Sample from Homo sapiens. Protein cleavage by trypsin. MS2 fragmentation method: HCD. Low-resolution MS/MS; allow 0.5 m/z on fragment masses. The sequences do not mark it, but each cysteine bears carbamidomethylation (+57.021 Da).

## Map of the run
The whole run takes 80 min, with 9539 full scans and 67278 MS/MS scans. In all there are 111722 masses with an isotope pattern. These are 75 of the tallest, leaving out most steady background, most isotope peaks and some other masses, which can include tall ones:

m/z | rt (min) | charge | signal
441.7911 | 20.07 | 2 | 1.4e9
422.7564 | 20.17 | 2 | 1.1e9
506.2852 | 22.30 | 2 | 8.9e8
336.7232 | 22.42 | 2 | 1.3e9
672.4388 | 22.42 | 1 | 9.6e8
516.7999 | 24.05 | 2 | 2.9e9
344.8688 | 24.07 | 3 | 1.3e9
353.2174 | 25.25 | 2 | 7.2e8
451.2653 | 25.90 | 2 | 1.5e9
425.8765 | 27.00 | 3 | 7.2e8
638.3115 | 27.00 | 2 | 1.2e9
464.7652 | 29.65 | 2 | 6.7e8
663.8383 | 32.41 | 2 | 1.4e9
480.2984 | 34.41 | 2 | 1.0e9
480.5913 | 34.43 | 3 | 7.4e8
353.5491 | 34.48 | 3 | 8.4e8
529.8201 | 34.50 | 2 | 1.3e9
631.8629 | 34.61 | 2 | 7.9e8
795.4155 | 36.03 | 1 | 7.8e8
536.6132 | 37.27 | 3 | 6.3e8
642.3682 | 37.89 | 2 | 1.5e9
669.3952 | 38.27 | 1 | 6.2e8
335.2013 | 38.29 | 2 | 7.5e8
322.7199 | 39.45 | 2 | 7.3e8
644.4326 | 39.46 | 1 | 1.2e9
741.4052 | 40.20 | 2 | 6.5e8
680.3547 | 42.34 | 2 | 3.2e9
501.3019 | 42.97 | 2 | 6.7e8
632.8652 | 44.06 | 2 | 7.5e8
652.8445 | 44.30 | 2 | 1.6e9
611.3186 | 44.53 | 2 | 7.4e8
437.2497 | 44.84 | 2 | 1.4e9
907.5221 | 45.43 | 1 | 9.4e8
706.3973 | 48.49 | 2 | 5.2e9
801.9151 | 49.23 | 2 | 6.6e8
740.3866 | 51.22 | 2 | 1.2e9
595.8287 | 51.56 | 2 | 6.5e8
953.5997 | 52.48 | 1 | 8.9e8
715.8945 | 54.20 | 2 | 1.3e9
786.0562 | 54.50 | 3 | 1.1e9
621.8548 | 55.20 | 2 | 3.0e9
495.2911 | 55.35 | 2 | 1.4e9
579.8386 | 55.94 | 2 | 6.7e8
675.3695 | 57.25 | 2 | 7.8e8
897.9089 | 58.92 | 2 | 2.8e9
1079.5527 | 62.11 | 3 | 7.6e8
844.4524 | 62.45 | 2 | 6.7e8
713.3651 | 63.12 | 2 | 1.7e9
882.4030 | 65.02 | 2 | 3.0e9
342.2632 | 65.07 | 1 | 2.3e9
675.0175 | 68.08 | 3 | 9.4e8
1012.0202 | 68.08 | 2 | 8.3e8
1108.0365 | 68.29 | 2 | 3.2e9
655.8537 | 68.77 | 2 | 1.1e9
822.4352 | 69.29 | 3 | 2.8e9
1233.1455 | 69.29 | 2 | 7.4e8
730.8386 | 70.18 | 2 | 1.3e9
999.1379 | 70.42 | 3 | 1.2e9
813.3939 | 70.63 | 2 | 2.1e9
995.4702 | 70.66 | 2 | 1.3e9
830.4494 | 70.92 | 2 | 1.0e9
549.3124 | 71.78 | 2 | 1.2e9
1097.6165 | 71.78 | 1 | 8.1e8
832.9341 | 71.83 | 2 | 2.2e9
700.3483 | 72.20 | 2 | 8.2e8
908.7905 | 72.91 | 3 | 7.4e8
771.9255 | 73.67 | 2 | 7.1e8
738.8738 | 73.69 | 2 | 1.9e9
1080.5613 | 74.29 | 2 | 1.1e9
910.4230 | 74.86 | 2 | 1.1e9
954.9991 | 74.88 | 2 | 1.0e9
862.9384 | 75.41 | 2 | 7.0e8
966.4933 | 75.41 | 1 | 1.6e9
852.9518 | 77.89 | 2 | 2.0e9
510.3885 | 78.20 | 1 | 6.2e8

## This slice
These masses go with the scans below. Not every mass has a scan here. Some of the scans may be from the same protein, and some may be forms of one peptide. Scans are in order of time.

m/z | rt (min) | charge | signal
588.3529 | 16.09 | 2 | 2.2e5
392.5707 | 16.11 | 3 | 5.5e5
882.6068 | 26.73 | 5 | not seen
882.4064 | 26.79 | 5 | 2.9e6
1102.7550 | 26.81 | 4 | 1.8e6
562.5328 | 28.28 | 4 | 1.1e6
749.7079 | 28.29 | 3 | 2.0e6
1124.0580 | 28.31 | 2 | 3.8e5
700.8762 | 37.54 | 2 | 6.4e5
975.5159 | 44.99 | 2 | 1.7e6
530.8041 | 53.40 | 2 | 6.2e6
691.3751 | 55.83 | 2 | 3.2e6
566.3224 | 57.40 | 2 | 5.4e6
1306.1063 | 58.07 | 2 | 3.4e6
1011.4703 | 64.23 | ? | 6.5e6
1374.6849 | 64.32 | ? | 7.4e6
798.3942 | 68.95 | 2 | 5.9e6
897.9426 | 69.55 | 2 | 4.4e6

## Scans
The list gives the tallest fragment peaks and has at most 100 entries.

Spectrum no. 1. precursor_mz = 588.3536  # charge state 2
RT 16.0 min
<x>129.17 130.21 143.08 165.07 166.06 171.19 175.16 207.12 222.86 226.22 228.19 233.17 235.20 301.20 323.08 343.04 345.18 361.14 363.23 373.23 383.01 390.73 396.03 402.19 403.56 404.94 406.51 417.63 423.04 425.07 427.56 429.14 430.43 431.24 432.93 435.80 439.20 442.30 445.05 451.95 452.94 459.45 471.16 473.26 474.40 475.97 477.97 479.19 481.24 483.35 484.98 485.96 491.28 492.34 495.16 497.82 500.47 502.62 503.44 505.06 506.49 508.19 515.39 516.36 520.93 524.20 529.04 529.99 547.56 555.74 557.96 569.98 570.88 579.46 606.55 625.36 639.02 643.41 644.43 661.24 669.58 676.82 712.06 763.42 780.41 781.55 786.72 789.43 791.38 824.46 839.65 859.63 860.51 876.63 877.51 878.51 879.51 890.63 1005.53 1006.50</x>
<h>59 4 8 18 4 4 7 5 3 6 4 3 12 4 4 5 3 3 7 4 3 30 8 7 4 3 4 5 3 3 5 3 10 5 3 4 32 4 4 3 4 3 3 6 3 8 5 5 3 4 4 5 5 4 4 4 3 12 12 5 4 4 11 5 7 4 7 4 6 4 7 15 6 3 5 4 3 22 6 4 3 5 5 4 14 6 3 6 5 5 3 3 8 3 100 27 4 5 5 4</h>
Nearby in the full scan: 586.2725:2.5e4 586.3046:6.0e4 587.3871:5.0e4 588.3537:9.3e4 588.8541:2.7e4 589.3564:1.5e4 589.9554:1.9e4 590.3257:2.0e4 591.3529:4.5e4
Marked peaks: 175.16 y1, 345.18 y3, 402.19 y4, 515.39 y5, 643.41 y6, 780.41 y7, 390.73 y7++, 877.51 y8, 439.20 y8++, 1005.53 y9, 171.19 b2, 763.42 y7-NH3, 143.08 a2, 781.55 y7 isotope, 878.51 y8 isotope, 1006.50 y9 isotope
Peptide call: AVKPHQIGGIR (99%)
Source protein: Helicase ARIP4 (RAD54L2, Q9Y4B4)

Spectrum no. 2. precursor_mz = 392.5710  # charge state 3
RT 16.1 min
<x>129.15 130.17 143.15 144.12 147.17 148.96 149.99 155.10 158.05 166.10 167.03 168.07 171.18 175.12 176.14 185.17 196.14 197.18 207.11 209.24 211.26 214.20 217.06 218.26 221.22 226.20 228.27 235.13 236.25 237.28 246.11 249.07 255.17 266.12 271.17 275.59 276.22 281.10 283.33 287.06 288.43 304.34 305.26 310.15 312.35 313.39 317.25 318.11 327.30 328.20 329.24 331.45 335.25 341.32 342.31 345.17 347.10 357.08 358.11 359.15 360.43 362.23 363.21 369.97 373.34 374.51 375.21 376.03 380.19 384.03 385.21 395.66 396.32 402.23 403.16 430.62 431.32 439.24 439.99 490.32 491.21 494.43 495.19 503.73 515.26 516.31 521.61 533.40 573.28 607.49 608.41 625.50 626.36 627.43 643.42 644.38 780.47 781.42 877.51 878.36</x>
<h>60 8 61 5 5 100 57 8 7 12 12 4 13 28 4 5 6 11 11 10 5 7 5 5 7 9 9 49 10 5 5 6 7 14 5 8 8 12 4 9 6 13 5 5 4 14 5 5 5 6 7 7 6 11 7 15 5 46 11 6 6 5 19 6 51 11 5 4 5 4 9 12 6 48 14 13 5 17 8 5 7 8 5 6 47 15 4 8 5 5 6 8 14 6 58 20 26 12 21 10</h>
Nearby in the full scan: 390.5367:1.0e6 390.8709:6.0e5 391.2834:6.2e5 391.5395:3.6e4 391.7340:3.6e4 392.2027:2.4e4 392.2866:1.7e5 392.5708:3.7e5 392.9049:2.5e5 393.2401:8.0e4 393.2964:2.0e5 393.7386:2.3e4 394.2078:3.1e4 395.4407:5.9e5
Same neutral mass as scan 1, in a different charge state and at about the same time. The peaks in common include scan 1's y1, y3, y4, y5, y6, y7, y8 and y8++.
Marked peaks: 175.12 y1, 345.17 y3, 402.23 y4, 515.26 y5, 643.42 y6, 780.47 y7, 877.51 y8, 439.24 y8++, 171.18 b2, 396.32 b4, 533.40 b5, 158.05 y1-NH3, 328.20 y3-NH3, 385.21 y4-NH3, 626.36 y6-NH3, 281.10 b3-H2O, 143.15 a2, 403.16 y4 isotope, 516.31 y5 isotope, 627.43 y6-NH3 isotope, 644.38 y6 isotope, 781.42 y7 isotope, 878.36 y8 isotope
Peptide call: AVKPHQIGGIR (99%)
Source protein: Helicase ARIP4 (RAD54L2, Q9Y4B4)

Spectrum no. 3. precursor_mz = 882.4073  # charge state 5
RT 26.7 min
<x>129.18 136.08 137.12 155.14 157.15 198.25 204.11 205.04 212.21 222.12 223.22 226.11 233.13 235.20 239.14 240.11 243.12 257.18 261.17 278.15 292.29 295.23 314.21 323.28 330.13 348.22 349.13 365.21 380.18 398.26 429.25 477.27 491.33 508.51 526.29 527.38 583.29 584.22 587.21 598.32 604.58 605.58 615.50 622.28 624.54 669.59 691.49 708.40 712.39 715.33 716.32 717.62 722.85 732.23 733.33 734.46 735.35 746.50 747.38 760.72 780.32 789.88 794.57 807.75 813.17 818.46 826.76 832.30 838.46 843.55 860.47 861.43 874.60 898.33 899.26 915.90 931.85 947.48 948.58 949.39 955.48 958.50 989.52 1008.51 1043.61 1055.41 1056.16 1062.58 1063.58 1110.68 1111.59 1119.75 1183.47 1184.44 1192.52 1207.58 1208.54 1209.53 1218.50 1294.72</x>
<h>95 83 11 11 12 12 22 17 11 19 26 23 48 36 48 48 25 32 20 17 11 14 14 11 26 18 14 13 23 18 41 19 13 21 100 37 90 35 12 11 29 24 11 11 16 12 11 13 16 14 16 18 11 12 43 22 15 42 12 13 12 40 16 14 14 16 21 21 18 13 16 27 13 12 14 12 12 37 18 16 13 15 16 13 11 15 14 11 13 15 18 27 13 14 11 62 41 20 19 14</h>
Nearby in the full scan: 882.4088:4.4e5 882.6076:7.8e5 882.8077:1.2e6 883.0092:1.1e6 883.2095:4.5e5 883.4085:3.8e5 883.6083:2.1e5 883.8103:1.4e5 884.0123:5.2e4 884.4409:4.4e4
Marked peaks: 204.11 y2, 429.25 y4, 526.29 y5, 583.29 y6, 292.29 y6++, 746.50 y7, 860.47 y8, 947.48 y9, 1207.58 y11, 1294.72 y12, 257.18 b2, 491.33 b4, 733.33 b7, 861.43 b8, 989.52 b9, 1119.75 b21++, 314.21 y3-H2O, 239.14 b2-H2O, 715.33 b7-H2O, 716.32 b7-NH3, 129.18 b2++ or y1-H2O, 1110.68 b21-H2O++ or y10, 136.08 Y immonium, 527.38 y5 isotope, 584.22 y6 isotope, 734.46 b7 isotope, 747.38 y7 isotope, 948.58 y9 isotope, 1208.54 y11 isotope
Peptide call: KQPHGGQQKPSYGSGYQSHQGQQQSYNQSPYSNYGPPQGK (99%)
Source protein: Interleukin enhancer-binding factor 3 (ILF3, Q12906)

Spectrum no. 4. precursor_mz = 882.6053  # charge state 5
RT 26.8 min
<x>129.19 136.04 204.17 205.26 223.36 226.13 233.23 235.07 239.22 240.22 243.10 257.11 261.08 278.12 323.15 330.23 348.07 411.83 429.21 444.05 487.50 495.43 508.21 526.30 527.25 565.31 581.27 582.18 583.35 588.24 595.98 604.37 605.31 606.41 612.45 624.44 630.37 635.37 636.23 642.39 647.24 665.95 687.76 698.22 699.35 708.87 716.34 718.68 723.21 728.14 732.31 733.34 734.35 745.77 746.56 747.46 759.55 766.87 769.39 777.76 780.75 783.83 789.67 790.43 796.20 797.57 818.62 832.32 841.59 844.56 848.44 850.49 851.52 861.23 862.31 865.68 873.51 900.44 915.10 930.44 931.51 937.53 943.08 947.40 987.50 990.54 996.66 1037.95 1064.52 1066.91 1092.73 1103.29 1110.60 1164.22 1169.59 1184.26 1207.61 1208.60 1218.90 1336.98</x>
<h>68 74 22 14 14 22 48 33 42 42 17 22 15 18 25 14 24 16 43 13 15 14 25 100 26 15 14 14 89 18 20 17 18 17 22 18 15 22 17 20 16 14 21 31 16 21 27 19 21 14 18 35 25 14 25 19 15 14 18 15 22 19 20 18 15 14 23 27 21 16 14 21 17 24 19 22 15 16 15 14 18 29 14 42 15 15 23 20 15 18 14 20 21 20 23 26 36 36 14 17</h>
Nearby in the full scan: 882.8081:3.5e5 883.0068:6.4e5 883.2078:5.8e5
Marked peaks: 204.17 y2, 429.21 y4, 526.30 y5, 583.35 y6, 947.40 y9, 1110.60 y10, 1207.61 y11, 850.49 y15++, 257.11 b2, 129.19 b2++, 605.31 b6, 733.34 b7, 495.43 b9++, 915.10 b17++, 565.31 y6-H2O, 930.44 y9-NH3, 239.22 b2-H2O, 588.24 b6-NH3, 716.34 b7-NH3, 136.04 Y immonium, 527.25 y5 isotope
Peptide call: KQPHGGQQKPSYGSGYQSHQGQQQSYNQSPYSNYGPPQGK isolated at M+1 (45%) / KQPHGGQ[Deamidated]QKPSYGSGYQSHQGQQQSYNQSPYSNYGPPQGK (10%) / KQPHGGQQ[Deamidated]KPSYGSGYQSHQGQQQSYNQSPYSNYGPPQGK (10%) / KQPHGGQQKPSYGSGYQSHQGQQQSYN[Deamidated]QSPYSNYGPPQGK (5%)
Source protein: Interleukin enhancer-binding factor 3 (ILF3, Q12906), if the peptide is right

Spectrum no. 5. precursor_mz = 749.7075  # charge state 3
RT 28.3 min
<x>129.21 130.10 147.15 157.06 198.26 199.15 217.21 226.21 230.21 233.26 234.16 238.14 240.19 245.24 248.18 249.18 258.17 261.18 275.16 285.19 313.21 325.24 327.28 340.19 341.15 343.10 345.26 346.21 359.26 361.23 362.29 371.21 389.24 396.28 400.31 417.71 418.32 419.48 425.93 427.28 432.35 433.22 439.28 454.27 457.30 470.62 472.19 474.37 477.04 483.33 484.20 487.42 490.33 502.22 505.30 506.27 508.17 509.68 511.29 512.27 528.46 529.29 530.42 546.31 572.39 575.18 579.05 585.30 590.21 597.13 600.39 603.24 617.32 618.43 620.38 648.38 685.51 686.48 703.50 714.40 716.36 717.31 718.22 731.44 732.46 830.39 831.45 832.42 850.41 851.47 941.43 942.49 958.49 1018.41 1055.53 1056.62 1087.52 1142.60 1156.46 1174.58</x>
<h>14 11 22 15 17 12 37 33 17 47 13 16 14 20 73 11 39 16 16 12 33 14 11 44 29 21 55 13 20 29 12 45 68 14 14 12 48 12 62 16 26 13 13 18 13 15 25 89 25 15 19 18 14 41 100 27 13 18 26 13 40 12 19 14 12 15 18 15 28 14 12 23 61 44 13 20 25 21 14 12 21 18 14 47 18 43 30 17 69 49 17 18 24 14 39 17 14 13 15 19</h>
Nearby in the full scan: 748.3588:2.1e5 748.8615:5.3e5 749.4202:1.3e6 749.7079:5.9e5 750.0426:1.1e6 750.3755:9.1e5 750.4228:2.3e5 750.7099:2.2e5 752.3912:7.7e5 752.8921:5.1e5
Marked peaks: 147.15 y1, 248.18 y2, 345.26 y3, 432.35 y4, 546.31 y5, 617.32 y6, 716.36 y7, 830.39 y8, 958.49 y9, 1055.53 y10, 528.46 y10++, 1142.60 y11, 261.18 b2, 511.29 b4, 648.38 b5, 850.41 b7, 425.93 b7++, 474.37 b8++, 1018.41 b9, 941.43 y9-NH3, 1087.52 b10-H2O, 1174.58 b11-H2O, 233.26 a2, 483.33 a4, 620.38 a5, 1056.62 y10 isotope
Peptide call: FILHHSDPASSPQNVANSPTK (99%)
Source protein: Thioredoxin domain-containing protein 11 (TXNDC11, Q6PKC3)

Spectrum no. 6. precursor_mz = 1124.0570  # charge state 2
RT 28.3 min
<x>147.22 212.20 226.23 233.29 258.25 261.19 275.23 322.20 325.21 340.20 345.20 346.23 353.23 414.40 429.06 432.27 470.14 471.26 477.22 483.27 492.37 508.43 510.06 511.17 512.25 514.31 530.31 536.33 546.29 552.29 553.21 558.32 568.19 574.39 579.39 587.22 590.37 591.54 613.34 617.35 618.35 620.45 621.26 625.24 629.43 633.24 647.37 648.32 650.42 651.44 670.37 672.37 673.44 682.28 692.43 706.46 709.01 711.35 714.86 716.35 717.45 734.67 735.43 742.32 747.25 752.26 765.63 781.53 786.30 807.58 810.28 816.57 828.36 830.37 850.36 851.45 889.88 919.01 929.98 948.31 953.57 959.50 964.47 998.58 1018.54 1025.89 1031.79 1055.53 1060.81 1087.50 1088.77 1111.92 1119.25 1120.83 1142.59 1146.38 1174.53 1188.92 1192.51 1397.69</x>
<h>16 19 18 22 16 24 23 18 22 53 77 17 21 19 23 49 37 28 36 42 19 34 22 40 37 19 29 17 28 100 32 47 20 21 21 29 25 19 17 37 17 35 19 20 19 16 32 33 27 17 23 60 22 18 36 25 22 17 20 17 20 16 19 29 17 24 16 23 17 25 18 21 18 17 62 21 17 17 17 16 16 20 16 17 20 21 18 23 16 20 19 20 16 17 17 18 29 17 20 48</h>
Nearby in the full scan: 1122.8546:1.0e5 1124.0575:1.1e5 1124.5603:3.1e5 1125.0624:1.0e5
Same neutral mass as scan 5, at another charge and at about the same time. Recurring here: scan 5's y3, y4, y5, y6, y7, y8, y10 and y11.
Marked peaks: 147.22 y1, 345.20 y3, 432.27 y4, 546.29 y5, 617.35 y6, 716.35 y7, 830.37 y8, 1055.53 y10, 1142.59 y11, 1397.69 y14, 261.19 b2, 511.17 b4, 648.32 b5, 735.43 b6, 850.36 b7, 1018.54 b9, 1192.51 b11, 717.45 b6-H2O, 1087.50 b10-H2O, 1174.53 b11-H2O, 483.27 a4, 618.35 y6 isotope, 851.45 b7 isotope
Peptide call: FILHHSDPASSPQNVANSPTK (99%)
Source protein: Thioredoxin domain-containing protein 11 (TXNDC11, Q6PKC3)

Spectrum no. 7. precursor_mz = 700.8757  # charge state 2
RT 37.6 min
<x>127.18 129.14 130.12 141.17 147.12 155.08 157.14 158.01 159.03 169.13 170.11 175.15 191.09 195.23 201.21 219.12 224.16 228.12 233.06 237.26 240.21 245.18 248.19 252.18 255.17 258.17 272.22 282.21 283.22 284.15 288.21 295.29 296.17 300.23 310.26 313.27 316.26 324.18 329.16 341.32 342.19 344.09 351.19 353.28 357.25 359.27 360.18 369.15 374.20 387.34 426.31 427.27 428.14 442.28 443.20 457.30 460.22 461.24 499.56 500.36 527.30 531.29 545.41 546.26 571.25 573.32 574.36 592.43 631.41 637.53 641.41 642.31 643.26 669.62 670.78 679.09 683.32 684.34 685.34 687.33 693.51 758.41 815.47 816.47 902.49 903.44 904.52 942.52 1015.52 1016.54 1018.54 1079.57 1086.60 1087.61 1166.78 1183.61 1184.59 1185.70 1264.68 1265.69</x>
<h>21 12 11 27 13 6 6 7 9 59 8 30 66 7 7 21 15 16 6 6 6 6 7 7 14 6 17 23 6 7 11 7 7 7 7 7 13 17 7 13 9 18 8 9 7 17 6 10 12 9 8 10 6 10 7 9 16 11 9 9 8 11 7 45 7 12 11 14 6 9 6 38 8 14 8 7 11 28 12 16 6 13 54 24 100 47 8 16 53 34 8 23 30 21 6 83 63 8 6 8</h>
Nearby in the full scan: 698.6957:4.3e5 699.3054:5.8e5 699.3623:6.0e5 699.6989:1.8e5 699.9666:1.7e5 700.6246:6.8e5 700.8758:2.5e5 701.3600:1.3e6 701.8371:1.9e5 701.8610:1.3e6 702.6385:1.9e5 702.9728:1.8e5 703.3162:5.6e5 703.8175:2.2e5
Marked peaks: none made
Peptide call: no peptide assigned

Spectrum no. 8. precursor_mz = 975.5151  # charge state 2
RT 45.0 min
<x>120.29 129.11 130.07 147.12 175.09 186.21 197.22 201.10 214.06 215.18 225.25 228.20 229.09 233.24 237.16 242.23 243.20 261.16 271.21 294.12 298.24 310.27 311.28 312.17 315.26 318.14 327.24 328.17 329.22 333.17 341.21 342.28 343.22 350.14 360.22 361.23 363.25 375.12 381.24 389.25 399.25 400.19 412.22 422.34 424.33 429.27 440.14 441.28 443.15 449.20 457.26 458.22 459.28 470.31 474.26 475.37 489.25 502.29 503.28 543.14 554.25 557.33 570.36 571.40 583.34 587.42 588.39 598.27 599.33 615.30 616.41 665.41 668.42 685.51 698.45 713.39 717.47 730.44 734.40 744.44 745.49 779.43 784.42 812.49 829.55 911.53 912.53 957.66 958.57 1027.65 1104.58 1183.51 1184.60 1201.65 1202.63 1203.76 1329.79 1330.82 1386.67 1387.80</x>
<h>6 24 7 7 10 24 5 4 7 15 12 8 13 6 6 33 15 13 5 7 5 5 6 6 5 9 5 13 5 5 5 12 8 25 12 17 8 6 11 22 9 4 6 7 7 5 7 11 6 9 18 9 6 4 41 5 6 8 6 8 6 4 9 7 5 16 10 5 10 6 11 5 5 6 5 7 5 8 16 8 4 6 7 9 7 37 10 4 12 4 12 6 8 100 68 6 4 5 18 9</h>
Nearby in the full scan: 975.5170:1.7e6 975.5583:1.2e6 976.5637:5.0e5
Marked peaks: 175.09 y1, 616.41 y6, 744.44 y7, 1104.58 y11, 1201.65 y12, 1329.79 y13, 665.41 y13++, 1386.67 y14, 271.21 y2-NH3, 441.28 y4-NH3, 599.33 y6-NH3, 1184.60 y12-NH3, 225.25 b2-H2O, 399.25 b4-H2O, 829.55 b8-NH3, 215.18 a2, 389.25 a4, 745.49 y7 isotope, 1202.63 y12 isotope, 1387.80 y14 isotope
Peptide call: ELSSFGKPSSSVQGTGLIR (99%)
Source protein: Rho GTPase-activating protein 12 (ARHGAP12, Q8IWW6)

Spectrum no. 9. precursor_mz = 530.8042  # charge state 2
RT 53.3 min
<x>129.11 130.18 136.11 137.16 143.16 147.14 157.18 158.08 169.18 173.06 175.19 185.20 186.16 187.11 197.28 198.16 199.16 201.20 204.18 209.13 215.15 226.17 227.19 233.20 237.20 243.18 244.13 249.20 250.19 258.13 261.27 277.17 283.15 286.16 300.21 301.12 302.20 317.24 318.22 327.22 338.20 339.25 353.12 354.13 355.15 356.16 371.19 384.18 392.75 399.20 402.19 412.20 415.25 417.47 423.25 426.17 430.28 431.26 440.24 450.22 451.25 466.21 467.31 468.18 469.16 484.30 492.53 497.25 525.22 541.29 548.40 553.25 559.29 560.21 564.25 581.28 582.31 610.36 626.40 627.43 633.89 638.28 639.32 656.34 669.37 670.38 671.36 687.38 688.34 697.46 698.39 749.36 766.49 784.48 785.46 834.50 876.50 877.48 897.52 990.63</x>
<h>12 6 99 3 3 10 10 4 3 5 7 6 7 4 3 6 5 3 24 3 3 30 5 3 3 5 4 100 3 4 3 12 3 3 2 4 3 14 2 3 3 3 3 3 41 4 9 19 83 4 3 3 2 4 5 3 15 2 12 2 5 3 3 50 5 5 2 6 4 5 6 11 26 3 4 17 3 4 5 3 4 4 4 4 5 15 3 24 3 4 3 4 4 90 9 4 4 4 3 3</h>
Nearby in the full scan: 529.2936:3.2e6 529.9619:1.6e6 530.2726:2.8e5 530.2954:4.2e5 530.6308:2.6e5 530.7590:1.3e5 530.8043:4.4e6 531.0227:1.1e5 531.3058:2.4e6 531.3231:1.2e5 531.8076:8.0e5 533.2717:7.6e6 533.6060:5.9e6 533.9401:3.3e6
Marked peaks: 147.14 y1, 204.18 y2, 317.24 y3, 430.28 y4, 559.29 y5, 687.38 y6, 784.48 y7, 392.75 y7++, 277.17 b2, 129.11 y1-H2O, 186.16 y2-H2O, 300.21 y3-NH3, 669.37 y6-H2O, 670.38 y6-NH3, 766.49 y7-H2O, 440.24 y8-H2O++, 484.30 b4-H2O, 249.20 a2, 431.26 y4 isotope, 560.21 y5 isotope, 671.36 y6-NH3 isotope, 688.34 y6 isotope, 785.46 y7 isotope
Peptide call: YLPQELLGK (99%)
Source protein: Small ribosomal subunit protein mS29 (DAP3, P51398)

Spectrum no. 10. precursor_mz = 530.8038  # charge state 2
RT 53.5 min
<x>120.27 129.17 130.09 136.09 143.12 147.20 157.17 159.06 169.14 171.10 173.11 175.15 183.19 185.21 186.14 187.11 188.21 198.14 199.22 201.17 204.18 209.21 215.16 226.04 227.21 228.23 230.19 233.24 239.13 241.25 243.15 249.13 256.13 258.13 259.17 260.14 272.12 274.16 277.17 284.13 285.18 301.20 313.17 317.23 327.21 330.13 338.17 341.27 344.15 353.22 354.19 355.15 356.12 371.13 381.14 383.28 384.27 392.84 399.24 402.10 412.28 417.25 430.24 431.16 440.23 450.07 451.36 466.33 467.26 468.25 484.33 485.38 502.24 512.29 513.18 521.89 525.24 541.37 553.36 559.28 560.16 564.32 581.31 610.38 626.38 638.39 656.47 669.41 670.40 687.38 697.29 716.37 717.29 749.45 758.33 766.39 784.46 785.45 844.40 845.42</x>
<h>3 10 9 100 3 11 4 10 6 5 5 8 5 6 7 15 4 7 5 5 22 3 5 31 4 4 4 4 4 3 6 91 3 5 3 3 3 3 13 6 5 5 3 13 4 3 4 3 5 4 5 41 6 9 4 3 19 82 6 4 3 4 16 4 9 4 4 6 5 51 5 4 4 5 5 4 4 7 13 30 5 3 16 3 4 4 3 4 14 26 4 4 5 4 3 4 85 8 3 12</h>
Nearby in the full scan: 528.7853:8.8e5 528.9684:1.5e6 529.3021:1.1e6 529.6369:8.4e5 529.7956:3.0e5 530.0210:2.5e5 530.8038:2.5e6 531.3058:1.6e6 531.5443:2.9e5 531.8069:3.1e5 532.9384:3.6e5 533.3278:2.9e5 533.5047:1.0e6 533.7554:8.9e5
The same precursor as scan 9 and at about the same time. Recurring here: scan 9's y1, y2, y3, y4, y5, y6, y7 and y7++.
Marked peaks: 147.20 y1, 204.18 y2, 317.23 y3, 430.24 y4, 559.28 y5, 687.38 y6, 784.46 y7, 392.84 y7++, 277.17 b2, 502.24 b4, 129.17 y1-H2O, 186.14 y2-H2O, 187.11 y2-NH3, 541.37 y5-H2O, 669.41 y6-H2O, 670.40 y6-NH3, 440.23 y8-H2O++, 484.33 b4-H2O, 249.13 a2, 431.16 y4 isotope, 560.16 y5 isotope, 785.45 y7 isotope
Peptide call: YLPQELLGK (99%)
Source protein: Small ribosomal subunit protein mS29 (DAP3, P51398)

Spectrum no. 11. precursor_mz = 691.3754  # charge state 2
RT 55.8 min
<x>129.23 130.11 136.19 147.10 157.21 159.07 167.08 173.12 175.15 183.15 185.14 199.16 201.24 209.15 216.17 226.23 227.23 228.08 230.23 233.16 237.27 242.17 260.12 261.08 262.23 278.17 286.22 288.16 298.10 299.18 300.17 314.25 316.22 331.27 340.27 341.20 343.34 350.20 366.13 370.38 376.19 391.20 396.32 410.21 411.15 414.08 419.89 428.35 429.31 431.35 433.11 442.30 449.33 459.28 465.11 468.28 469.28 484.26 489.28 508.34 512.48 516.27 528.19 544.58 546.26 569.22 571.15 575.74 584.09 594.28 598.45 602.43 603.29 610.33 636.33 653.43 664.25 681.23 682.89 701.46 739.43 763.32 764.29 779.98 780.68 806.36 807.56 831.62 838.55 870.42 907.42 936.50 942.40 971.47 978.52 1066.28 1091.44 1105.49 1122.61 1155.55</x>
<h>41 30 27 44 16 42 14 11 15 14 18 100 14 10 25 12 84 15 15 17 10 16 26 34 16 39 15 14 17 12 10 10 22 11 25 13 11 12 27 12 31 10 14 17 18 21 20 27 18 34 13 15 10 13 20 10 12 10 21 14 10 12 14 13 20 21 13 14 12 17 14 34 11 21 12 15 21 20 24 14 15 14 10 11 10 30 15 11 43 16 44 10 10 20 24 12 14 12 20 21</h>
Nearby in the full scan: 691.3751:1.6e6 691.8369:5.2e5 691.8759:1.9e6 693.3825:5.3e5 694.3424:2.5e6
Marked peaks: 147.10 y1, 260.12 y2, 331.27 y3, 489.28 y5, 602.43 y6, 701.46 y7, 838.55 y8, 316.22 b2, 431.35 b3, 681.23 b5, 1122.61 b10, 129.23 y1-H2O, 242.17 y2-H2O, 314.25 y3-NH3, 370.38 y4-H2O, 298.10 b2-H2O, 288.16 a2, 516.27 a4, 653.43 a5, 603.29 y6 isotope
Peptide call: WEDIHVITGALK (99%)
Source protein: Rho GTPase-activating protein 12 (ARHGAP12, Q8IWW6)

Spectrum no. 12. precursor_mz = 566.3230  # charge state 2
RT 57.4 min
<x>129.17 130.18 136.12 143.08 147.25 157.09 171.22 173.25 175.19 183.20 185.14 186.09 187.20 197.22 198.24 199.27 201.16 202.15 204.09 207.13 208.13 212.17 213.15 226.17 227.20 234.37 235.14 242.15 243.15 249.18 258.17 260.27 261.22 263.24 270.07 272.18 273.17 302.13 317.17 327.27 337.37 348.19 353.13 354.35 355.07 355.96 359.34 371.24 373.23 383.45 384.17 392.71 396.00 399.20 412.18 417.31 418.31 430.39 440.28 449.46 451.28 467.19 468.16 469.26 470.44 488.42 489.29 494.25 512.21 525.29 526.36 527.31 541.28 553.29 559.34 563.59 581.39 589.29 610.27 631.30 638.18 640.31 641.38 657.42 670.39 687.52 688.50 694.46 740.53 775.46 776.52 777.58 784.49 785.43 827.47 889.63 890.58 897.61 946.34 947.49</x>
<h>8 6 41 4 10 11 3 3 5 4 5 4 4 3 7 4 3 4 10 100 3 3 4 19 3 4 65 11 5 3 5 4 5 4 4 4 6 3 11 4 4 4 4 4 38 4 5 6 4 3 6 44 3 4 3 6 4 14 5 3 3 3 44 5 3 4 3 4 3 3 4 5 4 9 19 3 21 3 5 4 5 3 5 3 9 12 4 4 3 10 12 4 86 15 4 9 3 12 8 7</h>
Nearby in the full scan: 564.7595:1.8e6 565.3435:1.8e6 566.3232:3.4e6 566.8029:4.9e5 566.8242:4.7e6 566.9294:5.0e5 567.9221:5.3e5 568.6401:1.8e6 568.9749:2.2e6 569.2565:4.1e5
Relative to scan 9, this peptide measures about 71.04 Da heavier. The peaks in common include that scan's y1, y2, y3, y4, y5, y6, y7 and y7++. Shifted by that mass: scan 9's b2 to 348.19 (b3 here).
Marked peaks: 147.25 y1, 204.09 y2, 317.17 y3, 430.39 y4, 559.34 y5, 687.52 y6, 784.49 y7, 392.71 y7++, 897.61 y8, 235.14 b2, 348.19 b3, 129.17 y1-H2O, 670.39 y6-NH3, 207.13 a2, 417.31 a4, 136.12 Y immonium, 688.50 y6 isotope, 785.43 y7 isotope
Peptide call: AYLPQELLGK (99%)
Source protein: Small ribosomal subunit protein mS29 (DAP3, P51398)

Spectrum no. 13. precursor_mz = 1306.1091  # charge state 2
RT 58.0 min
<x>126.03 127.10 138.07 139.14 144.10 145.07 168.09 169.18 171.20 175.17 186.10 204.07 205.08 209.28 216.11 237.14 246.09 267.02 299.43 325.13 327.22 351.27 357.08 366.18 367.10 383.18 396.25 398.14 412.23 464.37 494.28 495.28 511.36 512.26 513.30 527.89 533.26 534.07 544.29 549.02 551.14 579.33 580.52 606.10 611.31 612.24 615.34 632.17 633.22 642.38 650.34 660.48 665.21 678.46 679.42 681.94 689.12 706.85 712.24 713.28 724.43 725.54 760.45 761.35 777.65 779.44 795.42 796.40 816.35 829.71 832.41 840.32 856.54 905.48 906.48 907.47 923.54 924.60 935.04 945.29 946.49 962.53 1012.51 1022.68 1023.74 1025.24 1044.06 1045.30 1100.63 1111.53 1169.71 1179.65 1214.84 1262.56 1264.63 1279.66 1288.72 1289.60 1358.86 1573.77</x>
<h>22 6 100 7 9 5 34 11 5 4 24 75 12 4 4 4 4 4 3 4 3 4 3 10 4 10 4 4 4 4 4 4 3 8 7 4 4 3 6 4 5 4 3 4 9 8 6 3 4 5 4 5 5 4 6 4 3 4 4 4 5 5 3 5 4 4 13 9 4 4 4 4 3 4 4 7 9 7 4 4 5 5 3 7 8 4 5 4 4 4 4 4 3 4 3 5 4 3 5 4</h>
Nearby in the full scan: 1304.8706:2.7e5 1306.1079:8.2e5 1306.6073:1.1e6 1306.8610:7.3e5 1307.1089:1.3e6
Marked peaks: none made
Peptide call: unassigned

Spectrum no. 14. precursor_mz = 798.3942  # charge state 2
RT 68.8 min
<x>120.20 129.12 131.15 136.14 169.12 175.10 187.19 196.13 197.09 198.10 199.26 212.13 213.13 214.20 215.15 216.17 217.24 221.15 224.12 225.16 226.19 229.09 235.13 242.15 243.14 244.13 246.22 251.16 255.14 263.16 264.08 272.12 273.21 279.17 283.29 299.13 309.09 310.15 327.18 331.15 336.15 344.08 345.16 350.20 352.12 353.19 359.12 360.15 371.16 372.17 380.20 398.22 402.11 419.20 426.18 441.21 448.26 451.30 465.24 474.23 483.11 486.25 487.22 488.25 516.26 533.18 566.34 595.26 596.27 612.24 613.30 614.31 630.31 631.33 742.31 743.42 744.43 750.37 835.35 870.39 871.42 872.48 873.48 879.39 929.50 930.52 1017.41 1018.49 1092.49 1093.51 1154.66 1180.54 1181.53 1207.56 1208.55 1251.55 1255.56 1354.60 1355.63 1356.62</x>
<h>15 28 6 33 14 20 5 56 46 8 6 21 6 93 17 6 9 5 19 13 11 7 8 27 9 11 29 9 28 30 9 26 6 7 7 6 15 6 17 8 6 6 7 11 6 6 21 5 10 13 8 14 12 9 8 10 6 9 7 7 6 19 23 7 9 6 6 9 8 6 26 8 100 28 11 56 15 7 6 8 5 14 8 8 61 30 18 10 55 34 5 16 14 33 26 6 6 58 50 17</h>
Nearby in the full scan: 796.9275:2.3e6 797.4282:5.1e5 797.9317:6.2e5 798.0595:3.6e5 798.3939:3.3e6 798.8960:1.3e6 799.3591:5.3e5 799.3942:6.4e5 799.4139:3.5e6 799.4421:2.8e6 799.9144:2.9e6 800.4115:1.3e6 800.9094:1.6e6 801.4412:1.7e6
Marked peaks: 175.10 y1, 272.12 y2, 419.20 y3, 533.18 y4, 630.31 y5, 743.42 y6, 872.48 y7, 929.50 y8, 465.24 y8++, 1092.49 y9, 1207.56 y10, 1354.60 y11, 242.15 b2, 255.14 y2-NH3, 402.11 y3-NH3, 516.26 y4-NH3, 612.24 y5-H2O, 613.30 y5-NH3, 224.12 b2-H2O, 371.16 b3-H2O, 372.17 b3-NH3, 486.25 b4-H2O, 487.22 b4-NH3, 835.35 b7-H2O, 214.20 a2, 120.20 F immonium, 136.14 Y immonium, 488.25 b4-NH3 isotope, 614.31 y5-NH3 isotope, 631.33 y5 isotope, 744.43 y6 isotope, 873.48 y7 isotope, 930.52 y8 isotope, 1093.51 y9 isotope, 1208.55 y10 isotope, 1355.63 y11 isotope
Peptide call: QIFDYGEIPNFPR (99%)
Source protein: Purine nucleoside phosphorylase (PNP, P00491)

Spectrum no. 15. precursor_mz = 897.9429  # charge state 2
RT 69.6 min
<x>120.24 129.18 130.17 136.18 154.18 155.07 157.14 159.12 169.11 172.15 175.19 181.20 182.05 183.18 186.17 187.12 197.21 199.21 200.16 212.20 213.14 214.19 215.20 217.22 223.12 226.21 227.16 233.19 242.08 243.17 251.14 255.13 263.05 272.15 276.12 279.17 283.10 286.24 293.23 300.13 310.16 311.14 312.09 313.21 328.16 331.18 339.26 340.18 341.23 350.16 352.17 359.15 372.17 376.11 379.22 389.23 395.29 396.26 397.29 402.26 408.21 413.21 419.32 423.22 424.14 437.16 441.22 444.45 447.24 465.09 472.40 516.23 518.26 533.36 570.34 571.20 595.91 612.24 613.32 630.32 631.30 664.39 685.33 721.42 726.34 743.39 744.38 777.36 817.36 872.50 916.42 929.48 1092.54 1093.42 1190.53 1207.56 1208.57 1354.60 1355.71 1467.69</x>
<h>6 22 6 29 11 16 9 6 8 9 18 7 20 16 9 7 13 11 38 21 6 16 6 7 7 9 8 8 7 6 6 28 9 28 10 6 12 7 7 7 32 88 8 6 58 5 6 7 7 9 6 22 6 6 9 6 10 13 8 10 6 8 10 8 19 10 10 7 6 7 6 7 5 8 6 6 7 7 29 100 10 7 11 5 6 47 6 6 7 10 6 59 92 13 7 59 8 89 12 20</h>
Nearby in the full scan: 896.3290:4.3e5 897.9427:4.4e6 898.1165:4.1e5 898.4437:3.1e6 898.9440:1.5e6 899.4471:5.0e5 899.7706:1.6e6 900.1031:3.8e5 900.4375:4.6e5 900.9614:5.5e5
Against scan 14, the neutral mass is about 199.10 Da heavier. Shared peaks include scan 14's y4, y5, y6, y7, y8, y9, y10 and y11. Moved by the same mass: that scan's b2 to 441.22 (b4 here).
Marked peaks: 175.19 y1, 272.15 y2, 419.32 y3, 533.36 y4, 630.32 y5, 743.39 y6, 872.50 y7, 929.48 y8, 1092.54 y9, 1207.56 y10, 1354.60 y11, 1467.69 y12, 200.16 b2, 328.16 b3, 441.22 b4, 157.14 y1-H2O, 255.13 y2-NH3, 402.26 y3-NH3, 516.23 y4-NH3, 612.24 y5-H2O, 613.32 y5-NH3, 726.34 y6-NH3, 1190.53 y10-NH3, 182.05 b2-H2O, 310.16 b3-H2O, 311.14 b3-NH3, 423.22 b4-H2O, 424.14 b4-NH3, 570.34 b5-H2O, 571.20 b5-NH3, 685.33 b6-H2O, 172.15 a2, 300.13 a3, 413.21 a4, 136.18 Y immonium, 631.30 y5 isotope, 744.38 y6 isotope, 1093.42 y9 isotope, 1208.57 y10 isotope, 1355.71 y11 isotope
Peptide call: QAQIFDYGEIPNFPR (99%)
Source protein: Purine nucleoside phosphorylase (PNP, P00491)

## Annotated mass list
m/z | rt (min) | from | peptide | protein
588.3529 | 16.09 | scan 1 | AVKPHQIGGIR | RAD54L2
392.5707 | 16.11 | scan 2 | AVKPHQIGGIR | RAD54L2
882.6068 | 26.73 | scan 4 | KQPHGGQQKPSYGSGYQSHQGQQQSYNQSPYSNYGPPQGK isolated at M+1 (only a guess) | ILF3, if the peptide is right
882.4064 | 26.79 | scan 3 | KQPHGGQQKPSYGSGYQSHQGQQQSYNQSPYSNYGPPQGK | ILF3
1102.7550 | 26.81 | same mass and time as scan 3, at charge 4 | KQPHGGQQKPSYGSGYQSHQGQQQSYNQSPYSNYGPPQGK | ILF3
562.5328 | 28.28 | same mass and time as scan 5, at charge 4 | FILHHSDPASSPQNVANSPTK | TXNDC11
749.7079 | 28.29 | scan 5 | FILHHSDPASSPQNVANSPTK | TXNDC11
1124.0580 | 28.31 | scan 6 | FILHHSDPASSPQNVANSPTK | TXNDC11
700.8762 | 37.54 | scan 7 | not assigned | -
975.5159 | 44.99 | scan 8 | ELSSFGKPSSSVQGTGLIR | ARHGAP12
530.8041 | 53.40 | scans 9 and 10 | YLPQELLGK | DAP3
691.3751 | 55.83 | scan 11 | WEDIHVITGALK | ARHGAP12
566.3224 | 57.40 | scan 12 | AYLPQELLGK | DAP3
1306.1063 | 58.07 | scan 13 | not assigned | -
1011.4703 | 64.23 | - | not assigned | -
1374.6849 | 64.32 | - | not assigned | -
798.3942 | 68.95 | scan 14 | QIFDYGEIPNFPR | PNP
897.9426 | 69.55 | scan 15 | QAQIFDYGEIPNFPR | PNP

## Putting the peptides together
- Scans 8 and 11: 2 peptides of Rho GTPase-activating protein 12 (ARHGAP12, Q8IWW6). These scans cover residues 112-130 and 720-731 of its 846 residues.
- Scans 9, 10 and 12: 2 peptides of Small ribosomal subunit protein mS29 (DAP3, P51398). These scans cover residues 322-331 of its 398 residues.
- Scans 14 and 15: 2 peptides of Purine nucleoside phosphorylase (PNP, P00491). These scans cover residues 44-58 of its 289 residues.